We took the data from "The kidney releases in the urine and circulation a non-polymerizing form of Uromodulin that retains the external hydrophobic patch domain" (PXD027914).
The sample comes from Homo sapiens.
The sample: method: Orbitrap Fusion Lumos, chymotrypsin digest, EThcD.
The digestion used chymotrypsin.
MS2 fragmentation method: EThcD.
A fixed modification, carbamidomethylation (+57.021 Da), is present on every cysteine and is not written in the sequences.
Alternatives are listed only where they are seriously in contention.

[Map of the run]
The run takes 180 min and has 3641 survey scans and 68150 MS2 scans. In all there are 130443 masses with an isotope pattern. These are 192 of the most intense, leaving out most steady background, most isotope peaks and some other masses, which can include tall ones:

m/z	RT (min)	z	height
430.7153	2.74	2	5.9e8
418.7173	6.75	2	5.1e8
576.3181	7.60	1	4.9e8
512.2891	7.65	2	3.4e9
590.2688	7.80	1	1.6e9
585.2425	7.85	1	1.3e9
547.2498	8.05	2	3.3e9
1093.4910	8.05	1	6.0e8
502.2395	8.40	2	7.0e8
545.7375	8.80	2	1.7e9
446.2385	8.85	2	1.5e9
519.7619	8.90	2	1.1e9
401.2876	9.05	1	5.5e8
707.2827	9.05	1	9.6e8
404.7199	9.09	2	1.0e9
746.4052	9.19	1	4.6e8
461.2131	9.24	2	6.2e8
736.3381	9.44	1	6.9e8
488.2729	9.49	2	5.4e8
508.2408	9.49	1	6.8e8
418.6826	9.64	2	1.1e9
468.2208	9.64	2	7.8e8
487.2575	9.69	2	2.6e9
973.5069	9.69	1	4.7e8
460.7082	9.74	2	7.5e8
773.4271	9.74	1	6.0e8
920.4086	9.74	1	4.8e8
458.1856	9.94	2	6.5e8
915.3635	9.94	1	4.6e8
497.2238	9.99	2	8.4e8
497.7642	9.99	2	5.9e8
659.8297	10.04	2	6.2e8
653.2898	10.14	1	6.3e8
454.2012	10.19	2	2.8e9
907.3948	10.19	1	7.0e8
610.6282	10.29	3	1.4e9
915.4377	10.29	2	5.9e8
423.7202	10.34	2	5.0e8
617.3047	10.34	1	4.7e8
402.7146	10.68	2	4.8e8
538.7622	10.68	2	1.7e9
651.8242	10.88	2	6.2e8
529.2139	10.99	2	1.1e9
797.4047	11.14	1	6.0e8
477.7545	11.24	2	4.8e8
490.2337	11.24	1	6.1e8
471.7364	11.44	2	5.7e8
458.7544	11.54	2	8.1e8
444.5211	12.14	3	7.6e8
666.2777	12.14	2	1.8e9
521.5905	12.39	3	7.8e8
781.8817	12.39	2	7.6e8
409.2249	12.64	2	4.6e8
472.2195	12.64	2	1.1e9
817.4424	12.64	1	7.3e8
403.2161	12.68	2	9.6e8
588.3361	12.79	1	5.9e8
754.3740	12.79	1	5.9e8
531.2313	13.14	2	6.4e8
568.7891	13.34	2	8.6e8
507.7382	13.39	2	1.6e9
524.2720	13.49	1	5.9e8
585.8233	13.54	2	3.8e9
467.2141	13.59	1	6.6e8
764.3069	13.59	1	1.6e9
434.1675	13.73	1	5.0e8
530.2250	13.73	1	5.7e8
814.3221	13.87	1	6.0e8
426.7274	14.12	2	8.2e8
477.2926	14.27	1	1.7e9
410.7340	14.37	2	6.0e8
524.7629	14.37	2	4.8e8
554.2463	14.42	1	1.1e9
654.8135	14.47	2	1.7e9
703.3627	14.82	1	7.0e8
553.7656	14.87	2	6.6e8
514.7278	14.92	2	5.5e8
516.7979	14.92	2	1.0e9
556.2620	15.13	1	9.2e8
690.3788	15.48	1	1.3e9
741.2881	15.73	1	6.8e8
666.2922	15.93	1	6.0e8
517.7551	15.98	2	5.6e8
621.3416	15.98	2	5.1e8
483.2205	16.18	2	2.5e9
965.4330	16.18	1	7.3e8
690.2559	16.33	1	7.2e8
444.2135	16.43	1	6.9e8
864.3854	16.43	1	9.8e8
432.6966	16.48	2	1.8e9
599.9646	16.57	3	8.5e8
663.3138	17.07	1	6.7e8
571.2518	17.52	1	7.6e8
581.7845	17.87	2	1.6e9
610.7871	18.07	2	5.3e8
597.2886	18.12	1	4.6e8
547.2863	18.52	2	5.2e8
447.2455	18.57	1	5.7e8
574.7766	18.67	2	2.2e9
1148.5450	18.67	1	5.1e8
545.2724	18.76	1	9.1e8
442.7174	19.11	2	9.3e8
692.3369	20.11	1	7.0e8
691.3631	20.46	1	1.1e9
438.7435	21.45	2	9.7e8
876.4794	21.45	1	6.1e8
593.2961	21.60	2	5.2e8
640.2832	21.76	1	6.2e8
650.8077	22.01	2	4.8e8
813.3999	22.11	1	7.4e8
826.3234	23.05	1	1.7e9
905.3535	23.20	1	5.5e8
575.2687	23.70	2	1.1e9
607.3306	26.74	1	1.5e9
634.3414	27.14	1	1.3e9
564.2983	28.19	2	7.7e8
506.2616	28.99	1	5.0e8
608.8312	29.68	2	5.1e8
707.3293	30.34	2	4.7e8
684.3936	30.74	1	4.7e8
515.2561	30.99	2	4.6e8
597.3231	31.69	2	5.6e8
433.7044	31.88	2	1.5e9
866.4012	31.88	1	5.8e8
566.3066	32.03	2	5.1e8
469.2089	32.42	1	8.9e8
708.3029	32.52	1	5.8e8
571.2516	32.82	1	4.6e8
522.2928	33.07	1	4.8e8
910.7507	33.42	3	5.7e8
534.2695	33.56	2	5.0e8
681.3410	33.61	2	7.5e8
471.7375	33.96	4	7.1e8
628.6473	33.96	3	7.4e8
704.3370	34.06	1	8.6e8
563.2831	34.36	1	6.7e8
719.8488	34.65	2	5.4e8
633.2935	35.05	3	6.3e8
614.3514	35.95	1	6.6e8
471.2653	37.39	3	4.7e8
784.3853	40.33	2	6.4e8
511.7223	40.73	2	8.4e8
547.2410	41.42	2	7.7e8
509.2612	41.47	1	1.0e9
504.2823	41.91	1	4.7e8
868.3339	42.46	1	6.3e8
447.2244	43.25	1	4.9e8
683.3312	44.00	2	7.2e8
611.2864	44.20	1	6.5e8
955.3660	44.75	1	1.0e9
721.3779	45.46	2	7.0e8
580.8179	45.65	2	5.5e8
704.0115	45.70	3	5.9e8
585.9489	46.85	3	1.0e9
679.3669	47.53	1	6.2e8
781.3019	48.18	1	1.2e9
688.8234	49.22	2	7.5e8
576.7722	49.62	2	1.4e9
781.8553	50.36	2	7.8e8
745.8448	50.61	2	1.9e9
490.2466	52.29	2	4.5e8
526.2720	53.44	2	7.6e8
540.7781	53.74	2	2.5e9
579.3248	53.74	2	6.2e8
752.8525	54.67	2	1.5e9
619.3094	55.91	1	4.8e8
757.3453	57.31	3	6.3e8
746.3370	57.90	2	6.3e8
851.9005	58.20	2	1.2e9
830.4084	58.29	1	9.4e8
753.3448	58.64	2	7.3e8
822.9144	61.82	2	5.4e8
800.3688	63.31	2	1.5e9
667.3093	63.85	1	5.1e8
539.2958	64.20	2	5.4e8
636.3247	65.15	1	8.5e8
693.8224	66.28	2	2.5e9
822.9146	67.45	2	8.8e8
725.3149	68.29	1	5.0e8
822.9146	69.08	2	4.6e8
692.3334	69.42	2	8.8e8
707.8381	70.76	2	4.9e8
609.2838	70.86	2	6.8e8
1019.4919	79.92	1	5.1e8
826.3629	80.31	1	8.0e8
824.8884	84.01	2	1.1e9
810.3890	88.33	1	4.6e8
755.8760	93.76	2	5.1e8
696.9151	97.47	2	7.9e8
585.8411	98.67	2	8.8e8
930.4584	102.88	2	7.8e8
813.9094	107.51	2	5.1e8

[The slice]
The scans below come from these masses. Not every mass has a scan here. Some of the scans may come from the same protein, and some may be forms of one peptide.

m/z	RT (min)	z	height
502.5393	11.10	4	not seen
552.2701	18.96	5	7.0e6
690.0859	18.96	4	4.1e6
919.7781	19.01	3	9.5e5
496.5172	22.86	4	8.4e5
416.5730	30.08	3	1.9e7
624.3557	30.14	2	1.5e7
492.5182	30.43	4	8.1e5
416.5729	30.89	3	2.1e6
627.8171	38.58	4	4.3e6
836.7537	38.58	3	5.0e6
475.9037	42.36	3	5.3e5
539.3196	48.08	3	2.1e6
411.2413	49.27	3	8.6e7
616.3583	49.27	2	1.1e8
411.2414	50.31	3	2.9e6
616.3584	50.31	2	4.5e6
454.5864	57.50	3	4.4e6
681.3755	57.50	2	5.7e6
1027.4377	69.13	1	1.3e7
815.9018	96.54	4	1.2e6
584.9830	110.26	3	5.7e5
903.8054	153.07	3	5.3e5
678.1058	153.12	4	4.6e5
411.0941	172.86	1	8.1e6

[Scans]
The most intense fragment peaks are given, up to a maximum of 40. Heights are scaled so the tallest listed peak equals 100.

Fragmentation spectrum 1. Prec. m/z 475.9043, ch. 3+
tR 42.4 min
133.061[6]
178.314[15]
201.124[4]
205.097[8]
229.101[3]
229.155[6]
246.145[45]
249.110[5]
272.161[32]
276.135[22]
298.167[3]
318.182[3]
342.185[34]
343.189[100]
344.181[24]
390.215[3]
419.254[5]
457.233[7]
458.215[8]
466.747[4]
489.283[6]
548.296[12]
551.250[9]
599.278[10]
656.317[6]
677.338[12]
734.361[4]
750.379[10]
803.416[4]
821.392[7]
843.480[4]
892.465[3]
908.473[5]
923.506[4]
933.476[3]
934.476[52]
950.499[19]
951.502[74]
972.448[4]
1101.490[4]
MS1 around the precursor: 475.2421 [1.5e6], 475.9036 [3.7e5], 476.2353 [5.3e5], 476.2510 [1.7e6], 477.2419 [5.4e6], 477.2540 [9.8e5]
Interpretation: RCYPHPGSELPL
How sure: low
Other contenders: none found
Peak assignments: 599.28 b10^2 | 551.25 c9^2 | 656.32 c11^2 | 229.16 y2 | 972.45 c8 | 1101.49 c9

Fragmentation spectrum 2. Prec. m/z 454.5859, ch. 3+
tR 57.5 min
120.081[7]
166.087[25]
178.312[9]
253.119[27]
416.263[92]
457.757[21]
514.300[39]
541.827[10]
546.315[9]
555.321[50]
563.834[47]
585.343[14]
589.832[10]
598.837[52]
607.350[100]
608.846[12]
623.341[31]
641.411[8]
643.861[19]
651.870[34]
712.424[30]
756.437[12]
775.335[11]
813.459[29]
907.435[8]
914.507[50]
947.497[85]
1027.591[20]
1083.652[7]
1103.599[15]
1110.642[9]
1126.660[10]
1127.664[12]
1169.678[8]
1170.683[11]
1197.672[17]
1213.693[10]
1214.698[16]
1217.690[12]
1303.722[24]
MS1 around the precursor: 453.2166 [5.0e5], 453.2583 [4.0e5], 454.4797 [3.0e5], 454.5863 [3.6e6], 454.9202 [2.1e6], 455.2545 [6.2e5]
Interpretation: ELRKPDGTLVSF
How sure: very high
Other contenders: none found
Peak assignments: 607.35 c11^2 | 416.26 c3 | 947.50 z9 | 598.84 b11^2 | 555.32 b10^2 | 914.51 c8 | 563.83 c10^2 | 514.30 c9^2 | 623.34 y6 | 813.46 c7 | 253.12 y2 | 166.09 y1 | 457.76 c8^2 | 1027.59 c9 | 1214.70 y11-H2O | 1103.60 z10 | 608.85 z11^2 | 756.44 c6 | 1217.69 z11+H | 1127.66 c10+i | 1126.66 c10 | 1213.69 c11 | 589.83 b11-H2O^2 | 546.32 b10-H2O^2 | 641.41 c5 | 120.08 Imm-F

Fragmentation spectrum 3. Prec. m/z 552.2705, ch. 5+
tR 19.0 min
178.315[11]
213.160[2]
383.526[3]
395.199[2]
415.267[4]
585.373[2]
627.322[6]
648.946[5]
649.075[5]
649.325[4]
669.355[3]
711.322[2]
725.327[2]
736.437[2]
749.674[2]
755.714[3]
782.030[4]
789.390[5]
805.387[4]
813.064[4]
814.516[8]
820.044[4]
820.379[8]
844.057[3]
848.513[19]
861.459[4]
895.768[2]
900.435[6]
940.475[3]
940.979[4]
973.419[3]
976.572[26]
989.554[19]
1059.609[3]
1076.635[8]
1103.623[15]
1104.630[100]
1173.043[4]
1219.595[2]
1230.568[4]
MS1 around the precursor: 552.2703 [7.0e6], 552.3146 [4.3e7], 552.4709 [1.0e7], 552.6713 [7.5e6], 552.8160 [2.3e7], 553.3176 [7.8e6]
Interpretation: LVANLGTKEPCHSSDPRCPKDGRY
How sure: very high
Other contenders: none found
Peak assignments: 814.52 c8 | 820.38 z21^3+i | 627.32 c17^3 | 648.95 z16^3 | 415.27 c4 | 820.04 z21^3 | 782.03 z20^3 | 813.06 c22^3 | 940.98 c17^2+i | 805.39 b15^2 | 669.36 c12^2 | 940.48 c17^2 | 383.53 y9^3 | 755.71 c20^3 | 213.16 b2 | 585.37 c6 | 725.33 z18^3 | 749.67 y19^3 | 711.32 z12^2

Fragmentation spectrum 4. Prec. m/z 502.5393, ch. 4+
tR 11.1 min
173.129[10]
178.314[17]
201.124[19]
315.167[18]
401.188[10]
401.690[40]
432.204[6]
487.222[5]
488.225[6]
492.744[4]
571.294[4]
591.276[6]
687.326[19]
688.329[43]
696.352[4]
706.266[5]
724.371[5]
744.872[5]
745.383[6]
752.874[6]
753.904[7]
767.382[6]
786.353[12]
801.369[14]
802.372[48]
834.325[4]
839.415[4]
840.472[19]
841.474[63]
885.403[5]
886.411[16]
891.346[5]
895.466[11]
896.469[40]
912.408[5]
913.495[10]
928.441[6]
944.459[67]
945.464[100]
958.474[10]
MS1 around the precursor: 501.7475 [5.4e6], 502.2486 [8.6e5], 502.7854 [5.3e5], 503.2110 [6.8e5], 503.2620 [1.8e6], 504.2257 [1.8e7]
Interpretation: no confident match

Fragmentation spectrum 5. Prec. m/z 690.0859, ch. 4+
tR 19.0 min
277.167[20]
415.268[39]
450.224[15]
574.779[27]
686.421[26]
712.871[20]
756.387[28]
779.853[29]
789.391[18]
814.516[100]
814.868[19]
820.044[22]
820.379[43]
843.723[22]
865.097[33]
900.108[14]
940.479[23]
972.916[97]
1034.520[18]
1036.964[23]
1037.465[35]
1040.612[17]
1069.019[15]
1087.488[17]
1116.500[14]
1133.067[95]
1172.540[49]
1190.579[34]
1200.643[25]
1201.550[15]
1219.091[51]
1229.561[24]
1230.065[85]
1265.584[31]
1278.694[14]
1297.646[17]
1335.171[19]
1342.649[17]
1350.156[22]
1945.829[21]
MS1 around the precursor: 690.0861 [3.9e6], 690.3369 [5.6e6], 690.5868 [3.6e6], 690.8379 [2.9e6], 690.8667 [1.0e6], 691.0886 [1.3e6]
Same neutral mass as scan 3, at another charge and at about the same time. The peaks in common include scan 3's c4, c8, c17^2 and z21^3.
Interpretation: LVANLGTKEPCHSSDPRCPKDGRY
How sure: very high
Other contenders: none found
Peak assignments: 814.52 c8 | 972.92 z16^2 | 1133.07 c20^2 | 1219.09 c22^2 | 1172.54 z20^2 | 820.38 z21^3+i | 415.27 c4 | 1037.47 z17^2+i | 1190.58 c21^2 | 865.10 c23^3 | 779.85 z13^2 | 756.39 c14^2 | 686.42 c7 | 1200.64 c11 | 1229.56 z21^2 | 1036.96 z17^2 | 940.48 c17^2 | 820.04 z21^3 | 843.72 z22^3 | 1945.83 z16+H | 712.87 c13^2 | 1087.49 z18^2 | 1040.61 c10 | 1069.02 c19^2

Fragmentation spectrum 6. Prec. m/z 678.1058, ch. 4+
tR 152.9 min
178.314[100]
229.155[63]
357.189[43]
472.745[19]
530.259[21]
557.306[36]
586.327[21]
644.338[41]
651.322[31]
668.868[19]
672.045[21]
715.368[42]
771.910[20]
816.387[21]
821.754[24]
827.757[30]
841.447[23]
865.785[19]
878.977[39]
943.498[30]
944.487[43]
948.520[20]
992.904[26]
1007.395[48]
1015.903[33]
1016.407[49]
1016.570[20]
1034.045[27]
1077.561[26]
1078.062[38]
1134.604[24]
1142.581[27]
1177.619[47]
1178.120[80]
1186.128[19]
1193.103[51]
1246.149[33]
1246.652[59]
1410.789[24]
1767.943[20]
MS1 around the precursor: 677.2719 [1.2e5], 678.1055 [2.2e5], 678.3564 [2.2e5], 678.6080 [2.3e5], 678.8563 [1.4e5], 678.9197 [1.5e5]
Interpretation: TTHSISDGKDLEKLLTEWPDTIPL
How sure: very high
Other contenders: none found
Peak assignments: 1178.12 z21^2+i | 229.16 y2 | 1246.65 z22^2+i | 1193.10 c21^2 | 1177.62 z21^2 | 357.19 c3 | 944.49 c9 | 715.37 c13^2 | 644.34 c6 | 878.98 c16^2 | 1078.06 z19^2+i | 557.31 c5 | 1246.15 z22^2 | 651.32 c12^2 | 827.76 b22^3 | 943.50 c17^2 | 1034.05 z18^2 | 1142.58 c20^2 | 1077.56 z19^2 | 1410.79 z12+H | 841.45 y7 | 816.39 c8 | 530.26 c10^2 | 1767.94 z15+H | 771.91 c14^2 | 472.75 c9^2 | 865.79 c23^3

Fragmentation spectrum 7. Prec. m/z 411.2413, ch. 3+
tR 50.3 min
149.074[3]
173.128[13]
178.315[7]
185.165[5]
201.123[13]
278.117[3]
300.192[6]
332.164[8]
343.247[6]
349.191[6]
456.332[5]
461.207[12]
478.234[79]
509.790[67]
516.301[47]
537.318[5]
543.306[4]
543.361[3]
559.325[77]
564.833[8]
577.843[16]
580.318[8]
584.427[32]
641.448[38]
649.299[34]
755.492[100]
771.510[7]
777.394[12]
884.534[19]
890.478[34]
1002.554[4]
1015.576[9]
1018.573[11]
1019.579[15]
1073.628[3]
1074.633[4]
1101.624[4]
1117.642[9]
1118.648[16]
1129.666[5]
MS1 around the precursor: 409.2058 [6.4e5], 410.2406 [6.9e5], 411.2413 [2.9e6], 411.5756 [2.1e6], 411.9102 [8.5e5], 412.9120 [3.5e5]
Interpretation: SLMENGKIKVL
How sure: very high
Other contenders: none found
Peak assignments: 755.49 z7 | 478.23 c4 | 559.33 c10^2 | 509.79 c9^2 | 516.30 y9^2 | 641.45 z6 | 649.30 c6 | 890.48 c8 | 584.43 z5 | 884.53 z8 | 201.12 b2 | 173.13 a2 | 777.39 c7 | 461.21 b4 | 1018.57 c9 | 1117.64 c10 | 1015.58 z9 | 564.83 z10^2 | 332.16 b3 | 771.51 y7 | 349.19 c3 | 343.25 z3 | 1129.67 z10+H | 456.33 z4

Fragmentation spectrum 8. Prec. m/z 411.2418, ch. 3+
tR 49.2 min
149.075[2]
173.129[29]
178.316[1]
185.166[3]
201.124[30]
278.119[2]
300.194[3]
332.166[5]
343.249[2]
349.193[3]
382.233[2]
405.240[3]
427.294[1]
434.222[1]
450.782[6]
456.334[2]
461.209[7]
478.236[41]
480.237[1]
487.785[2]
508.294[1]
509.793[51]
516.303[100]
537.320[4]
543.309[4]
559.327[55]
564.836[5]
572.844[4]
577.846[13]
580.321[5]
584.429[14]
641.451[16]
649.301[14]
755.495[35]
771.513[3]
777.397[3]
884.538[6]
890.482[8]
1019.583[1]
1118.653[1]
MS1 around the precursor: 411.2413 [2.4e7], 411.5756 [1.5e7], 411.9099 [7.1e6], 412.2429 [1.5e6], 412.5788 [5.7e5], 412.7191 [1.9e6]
Same precursor as scan 7. Shared peaks include scan 7's y9^2, z3, z4, z5, z6, z7, z8 and z10^2.
Interpretation: SLMENGKIKVL
How sure: very high
Other contenders: none found
Peak assignments: 516.30 y9^2 | 559.33 c10^2 | 509.79 c9^2 | 478.24 c4 | 755.50 z7 | 201.12 b2 | 173.13 a2 | 641.45 z6 | 649.30 c6 | 584.43 z5 | 890.48 c8 | 461.21 b4 | 450.78 y8^2 | 884.54 z8 | 564.84 z10^2 | 332.17 b3 | 572.84 y10^2 | 405.24 parent-H2O^3 | 349.19 c3 | 777.40 c7 | 771.51 y7 | 343.25 z3 | 456.33 z4 | 382.23 y10^3 | 508.29 z9^2

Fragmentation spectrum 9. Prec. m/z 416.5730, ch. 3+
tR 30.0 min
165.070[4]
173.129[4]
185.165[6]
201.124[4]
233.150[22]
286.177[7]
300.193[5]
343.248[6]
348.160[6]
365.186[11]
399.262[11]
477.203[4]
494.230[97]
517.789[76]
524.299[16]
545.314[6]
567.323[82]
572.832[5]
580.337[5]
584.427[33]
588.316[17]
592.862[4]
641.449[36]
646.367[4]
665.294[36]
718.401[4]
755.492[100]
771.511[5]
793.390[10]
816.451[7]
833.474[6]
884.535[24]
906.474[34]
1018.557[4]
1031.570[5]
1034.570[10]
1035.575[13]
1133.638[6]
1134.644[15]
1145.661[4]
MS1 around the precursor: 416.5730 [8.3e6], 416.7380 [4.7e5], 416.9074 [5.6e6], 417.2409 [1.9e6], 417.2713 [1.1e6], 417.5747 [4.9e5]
Relative to scan 8, this peptide measures about 15.99 Da heavier. Recurring here: scan 8's b2, y7, z3, z5, z6, z7 and z8. Moved by the same mass: scan 8's b3 to 348.16, b4 to 477.20, c3 to 365.19, c4 to 494.23, c6 to 665.29.
Interpretation: SLM[+15.9949]ENGKIKVL
How sure: very high
Other contenders: none found
Peak assignments: 755.49 z7 | 494.23 c4 | 567.32 c10^2 | 517.79 c9^2 | 665.29 c6 | 641.45 z6 | 906.47 c8 | 584.43 z5 | 884.54 z8 | 524.30 y9^2 | 365.19 c3 | 793.39 c7 | 1034.57 c9 | 343.25 z3 | 1133.64 c10 | 348.16 b3 | 572.83 z10^2 | 1031.57 z9 | 771.51 y7 | 477.20 b4 | 1145.66 z10+H | 173.13 a2 | 201.12 b2

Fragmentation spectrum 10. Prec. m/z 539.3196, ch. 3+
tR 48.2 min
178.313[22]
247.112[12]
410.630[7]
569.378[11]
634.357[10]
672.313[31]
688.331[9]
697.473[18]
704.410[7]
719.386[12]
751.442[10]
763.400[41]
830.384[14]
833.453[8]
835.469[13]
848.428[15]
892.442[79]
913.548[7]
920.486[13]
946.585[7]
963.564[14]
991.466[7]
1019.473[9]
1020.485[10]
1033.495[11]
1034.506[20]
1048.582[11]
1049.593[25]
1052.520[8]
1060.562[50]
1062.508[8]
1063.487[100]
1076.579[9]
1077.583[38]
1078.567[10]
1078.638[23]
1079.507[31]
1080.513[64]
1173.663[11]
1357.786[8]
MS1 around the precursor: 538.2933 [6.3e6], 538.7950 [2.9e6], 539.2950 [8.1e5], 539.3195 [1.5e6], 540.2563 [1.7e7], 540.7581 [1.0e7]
Interpretation: NKLPVKSEYPSIKL
How sure: high
Other contenders: none found
Peak assignments: 1049.59 z9+H | 697.47 c6 | 920.49 z8 | 1048.58 z9 | 1173.66 c10 | 569.38 c5 | 833.45 z7 | 1357.79 z12 | 704.41 z6 | 913.55 c8

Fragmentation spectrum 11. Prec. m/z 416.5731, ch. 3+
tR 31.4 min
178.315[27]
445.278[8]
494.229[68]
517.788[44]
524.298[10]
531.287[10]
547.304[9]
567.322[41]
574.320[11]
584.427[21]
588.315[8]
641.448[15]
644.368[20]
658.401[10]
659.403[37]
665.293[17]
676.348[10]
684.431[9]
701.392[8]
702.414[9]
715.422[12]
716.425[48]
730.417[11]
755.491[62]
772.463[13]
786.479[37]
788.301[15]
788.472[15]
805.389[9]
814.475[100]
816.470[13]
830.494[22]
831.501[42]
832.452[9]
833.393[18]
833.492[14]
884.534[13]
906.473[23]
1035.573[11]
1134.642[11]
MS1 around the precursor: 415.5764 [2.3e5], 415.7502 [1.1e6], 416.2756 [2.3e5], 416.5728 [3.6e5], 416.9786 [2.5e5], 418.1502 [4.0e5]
The same precursor as scan 9. Recurring here: scan 9's c8, c9^2, c10^2, y9^2, z5, z6, z7 and z8.
Interpretation: SLM[+15.9949]ENGKIKVL
How sure: very high
Other contenders: none found
Peak assignments: 494.23 c4 | 755.49 z7 | 517.79 c9^2 | 567.32 c10^2 | 906.47 c8 | 584.43 z5 | 665.29 c6 | 641.45 z6 | 884.53 z8 | 524.30 y9^2

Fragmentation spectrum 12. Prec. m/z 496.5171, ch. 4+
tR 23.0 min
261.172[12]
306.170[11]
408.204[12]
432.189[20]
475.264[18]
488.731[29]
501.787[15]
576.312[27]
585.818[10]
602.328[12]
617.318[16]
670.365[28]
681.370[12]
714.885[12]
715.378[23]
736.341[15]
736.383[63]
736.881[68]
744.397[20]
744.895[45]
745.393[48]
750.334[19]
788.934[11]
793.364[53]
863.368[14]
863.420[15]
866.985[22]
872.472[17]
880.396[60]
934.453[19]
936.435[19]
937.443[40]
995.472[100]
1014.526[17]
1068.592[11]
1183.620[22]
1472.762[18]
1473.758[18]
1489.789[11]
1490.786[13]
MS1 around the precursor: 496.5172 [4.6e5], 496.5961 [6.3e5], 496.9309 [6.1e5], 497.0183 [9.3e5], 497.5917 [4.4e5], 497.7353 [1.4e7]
Interpretation: SM[+15.9949]RKVPNREATEISHVL
How sure: high
Other contenders: none found
Peak assignments: 866.99 z15^2 | 501.79 c8^2 | 408.20 c3 | 681.37 z6 | 788.93 z14^2

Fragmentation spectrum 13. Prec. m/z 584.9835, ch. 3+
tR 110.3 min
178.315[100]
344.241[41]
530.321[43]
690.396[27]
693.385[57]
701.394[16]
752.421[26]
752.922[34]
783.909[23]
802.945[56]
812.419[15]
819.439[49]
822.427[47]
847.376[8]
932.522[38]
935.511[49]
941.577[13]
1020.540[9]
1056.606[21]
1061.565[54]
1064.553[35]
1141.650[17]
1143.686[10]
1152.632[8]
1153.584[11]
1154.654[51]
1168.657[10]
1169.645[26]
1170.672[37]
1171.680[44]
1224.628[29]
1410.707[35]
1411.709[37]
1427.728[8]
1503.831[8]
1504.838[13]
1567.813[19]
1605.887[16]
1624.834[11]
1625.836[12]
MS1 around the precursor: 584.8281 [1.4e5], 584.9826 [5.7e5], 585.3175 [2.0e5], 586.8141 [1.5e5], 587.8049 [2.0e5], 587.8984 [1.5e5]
Interpretation: LGRWYEIEKIPTTF
How sure: very high
Other contenders: none found
Peak assignments: 693.39 c5 | 802.95 c13^2 | 1061.57 z9 | 819.44 z7 | 935.51 c7 | 822.43 c6 | 530.32 c4 | 344.24 c3 | 932.52 z8 | 1411.71 z11+H | 1064.55 c8 | 1410.71 z11 | 752.92 c12^2+i | 1224.63 z10 | 690.40 z6 | 752.42 c12^2 | 783.91 z12^2 | 1567.81 z12+H | 812.42 z13^2 | 1504.84 c12+i | 1625.84 z13+H+i | 1624.83 z13+H | 1503.83 c12

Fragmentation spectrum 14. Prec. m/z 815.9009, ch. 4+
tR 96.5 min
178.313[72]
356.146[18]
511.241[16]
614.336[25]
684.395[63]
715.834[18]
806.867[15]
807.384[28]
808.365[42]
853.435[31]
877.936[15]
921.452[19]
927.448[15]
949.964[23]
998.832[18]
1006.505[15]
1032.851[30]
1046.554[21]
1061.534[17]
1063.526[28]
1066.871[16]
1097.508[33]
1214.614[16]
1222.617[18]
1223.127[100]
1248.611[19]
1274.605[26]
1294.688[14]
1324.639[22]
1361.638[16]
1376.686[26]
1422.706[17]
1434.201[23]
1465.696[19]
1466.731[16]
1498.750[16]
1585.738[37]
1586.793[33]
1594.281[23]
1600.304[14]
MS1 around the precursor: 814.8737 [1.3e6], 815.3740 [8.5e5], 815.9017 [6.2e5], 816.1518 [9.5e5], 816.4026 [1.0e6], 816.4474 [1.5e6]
Interpretation: M[+15.9949]GVPVPFPIPEPDGCKSGINCPIQKDKTY
How sure: very high
Other contenders: none found
Peak assignments: 1097.51 z19^2 | 1032.85 c28^3 | 1063.53 c20^2 | 1376.69 c25^2 | 614.34 c6 | 1434.20 c26^2 | 949.96 c18^2 | 1324.64 z23^2 | 921.45 c17^2 | 1248.61 c23^2 | 1422.71 z25^2 | 1466.73 c14 | 511.24 z4+H | 1006.51 c19^2 | 877.94 c16^2 | 1294.69 c12

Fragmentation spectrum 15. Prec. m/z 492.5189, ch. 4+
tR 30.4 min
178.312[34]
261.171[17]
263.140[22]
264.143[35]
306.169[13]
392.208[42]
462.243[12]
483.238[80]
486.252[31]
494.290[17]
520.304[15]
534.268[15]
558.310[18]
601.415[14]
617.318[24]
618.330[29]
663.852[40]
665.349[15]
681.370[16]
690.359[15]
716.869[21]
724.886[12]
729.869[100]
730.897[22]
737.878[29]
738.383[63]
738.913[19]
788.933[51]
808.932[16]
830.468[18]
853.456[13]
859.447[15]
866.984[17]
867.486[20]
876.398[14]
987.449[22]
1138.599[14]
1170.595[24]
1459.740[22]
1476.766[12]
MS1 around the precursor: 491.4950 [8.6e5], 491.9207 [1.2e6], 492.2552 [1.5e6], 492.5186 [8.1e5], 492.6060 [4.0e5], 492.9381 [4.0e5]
Relative to scan 12, this peptide measures about 15.99 Da lighter. Recurring here: that scan's z6, z14^2 and z15^2. Shifted by that mass: scan 12's c3 to 392.21.
Interpretation: SMRKVPNREATEISHVL
How sure: very high
Other contenders: none found
Peak assignments: 788.93 z14^2 | 392.21 c3 | 486.25 b4-NH3 | 618.33 c16^3 | 867.49 z15^2+i | 830.47 c7 | 558.31 c9^2 | 866.98 z15^2 | 808.93 c14^2 | 681.37 z6 | 520.30 c4 | 1138.60 z10 | 853.46 z8 | 724.89 z13^2

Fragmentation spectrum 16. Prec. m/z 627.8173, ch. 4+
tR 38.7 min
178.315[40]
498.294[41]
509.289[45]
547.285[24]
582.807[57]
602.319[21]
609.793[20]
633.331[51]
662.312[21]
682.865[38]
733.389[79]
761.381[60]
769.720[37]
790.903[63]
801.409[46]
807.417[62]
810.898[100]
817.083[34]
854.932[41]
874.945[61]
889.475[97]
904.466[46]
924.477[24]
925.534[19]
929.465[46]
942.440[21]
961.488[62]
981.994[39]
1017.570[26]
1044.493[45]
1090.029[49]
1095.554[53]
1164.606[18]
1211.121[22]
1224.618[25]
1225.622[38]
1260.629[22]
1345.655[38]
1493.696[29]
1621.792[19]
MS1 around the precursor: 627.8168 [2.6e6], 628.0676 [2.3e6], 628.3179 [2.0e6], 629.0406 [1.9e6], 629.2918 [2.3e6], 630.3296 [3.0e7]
Interpretation: TSNNIDVKKM[+15.9949]TVTDQVNCPKLS
How sure: very high
Other contenders: none found
Peak assignments: 810.90 z14^2 | 889.48 c8 | 733.39 c13^2 | 790.90 c14^2 | 961.49 c17^2 | 807.42 c21^3 | 874.95 z15^2 | 761.38 c7 | 582.81 c10^2 | 1095.55 z19^2 | 633.33 c11^2 | 1090.03 c19^2 | 929.47 z8 | 801.41 z7 | 904.47 c16^2 | 509.29 c9^2 | 1044.49 z9 | 854.93 c15^2 | 981.99 z17^2 | 1345.66 z12 | 682.87 c12^2 | 769.72 c20^3 | 1493.70 z13+H | 1017.57 c9 | 924.48 z16^2 | 547.29 c5 | 1260.63 y11 | 662.31 c6 | 1621.79 z14+H | 1164.61 c10

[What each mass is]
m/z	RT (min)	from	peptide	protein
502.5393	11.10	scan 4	unassigned	-
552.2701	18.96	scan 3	LVANLGTKEPCHSSDPRCPKDGRY	BTD
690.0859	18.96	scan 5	LVANLGTKEPCHSSDPRCPKDGRY	BTD
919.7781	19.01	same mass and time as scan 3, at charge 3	LVANLGTKEPCHSSDPRCPKDGRY	BTD
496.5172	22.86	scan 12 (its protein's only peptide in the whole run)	SM[+15.9949]RKVPNREATEISHVL	CLTRN (rests on one peptide)
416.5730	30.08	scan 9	SLM[+15.9949]ENGKIKVL	APOD
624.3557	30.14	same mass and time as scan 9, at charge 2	SLM[+15.9949]ENGKIKVL	APOD
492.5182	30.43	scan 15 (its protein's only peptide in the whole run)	SMRKVPNREATEISHVL	CLTRN (rests on one peptide)
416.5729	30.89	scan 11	SLM[+15.9949]ENGKIKVL	APOD
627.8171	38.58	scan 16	TSNNIDVKKM[+15.9949]TVTDQVNCPKLS	APOD
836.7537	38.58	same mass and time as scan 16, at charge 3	TSNNIDVKKM[+15.9949]TVTDQVNCPKLS	APOD
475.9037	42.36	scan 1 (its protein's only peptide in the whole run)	RCYPHPGSELPL (only a guess)	IGFBP2, if the peptide is right (rests on one peptide)
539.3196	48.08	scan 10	NKLPVKSEYPSIKL	NPC2
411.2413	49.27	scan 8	SLMENGKIKVL	APOD
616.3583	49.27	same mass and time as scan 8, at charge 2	SLMENGKIKVL	APOD
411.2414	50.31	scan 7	SLMENGKIKVL	APOD
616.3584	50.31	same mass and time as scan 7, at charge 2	SLMENGKIKVL	APOD
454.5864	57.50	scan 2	ELRKPDGTLVSF	OAF
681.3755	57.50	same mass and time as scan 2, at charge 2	ELRKPDGTLVSF	OAF
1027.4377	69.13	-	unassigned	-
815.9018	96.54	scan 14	M[+15.9949]GVPVPFPIPEPDGCKSGINCPIQKDKTY	NPC2
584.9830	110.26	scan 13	LGRWYEIEKIPTTF	APOD
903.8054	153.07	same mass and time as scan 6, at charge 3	TTHSISDGKDLEKLLTEWPDTIPL	PTGR1
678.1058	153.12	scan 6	TTHSISDGKDLEKLLTEWPDTIPL	PTGR1
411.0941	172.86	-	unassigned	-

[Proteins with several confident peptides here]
- Scans 7, 8, 9, 11, 13 and 16: 3 peptides of Apolipoprotein D (APOD, P05090). These scans cover residues 43-56, 67-77 and 168-189 of its 189 residues.
- Scans 10 and 14: 2 peptides of NPC intracellular cholesterol transporter 2 (NPC2, P61916). These scans cover residues 79-107 and 111-124 of its 151 residues.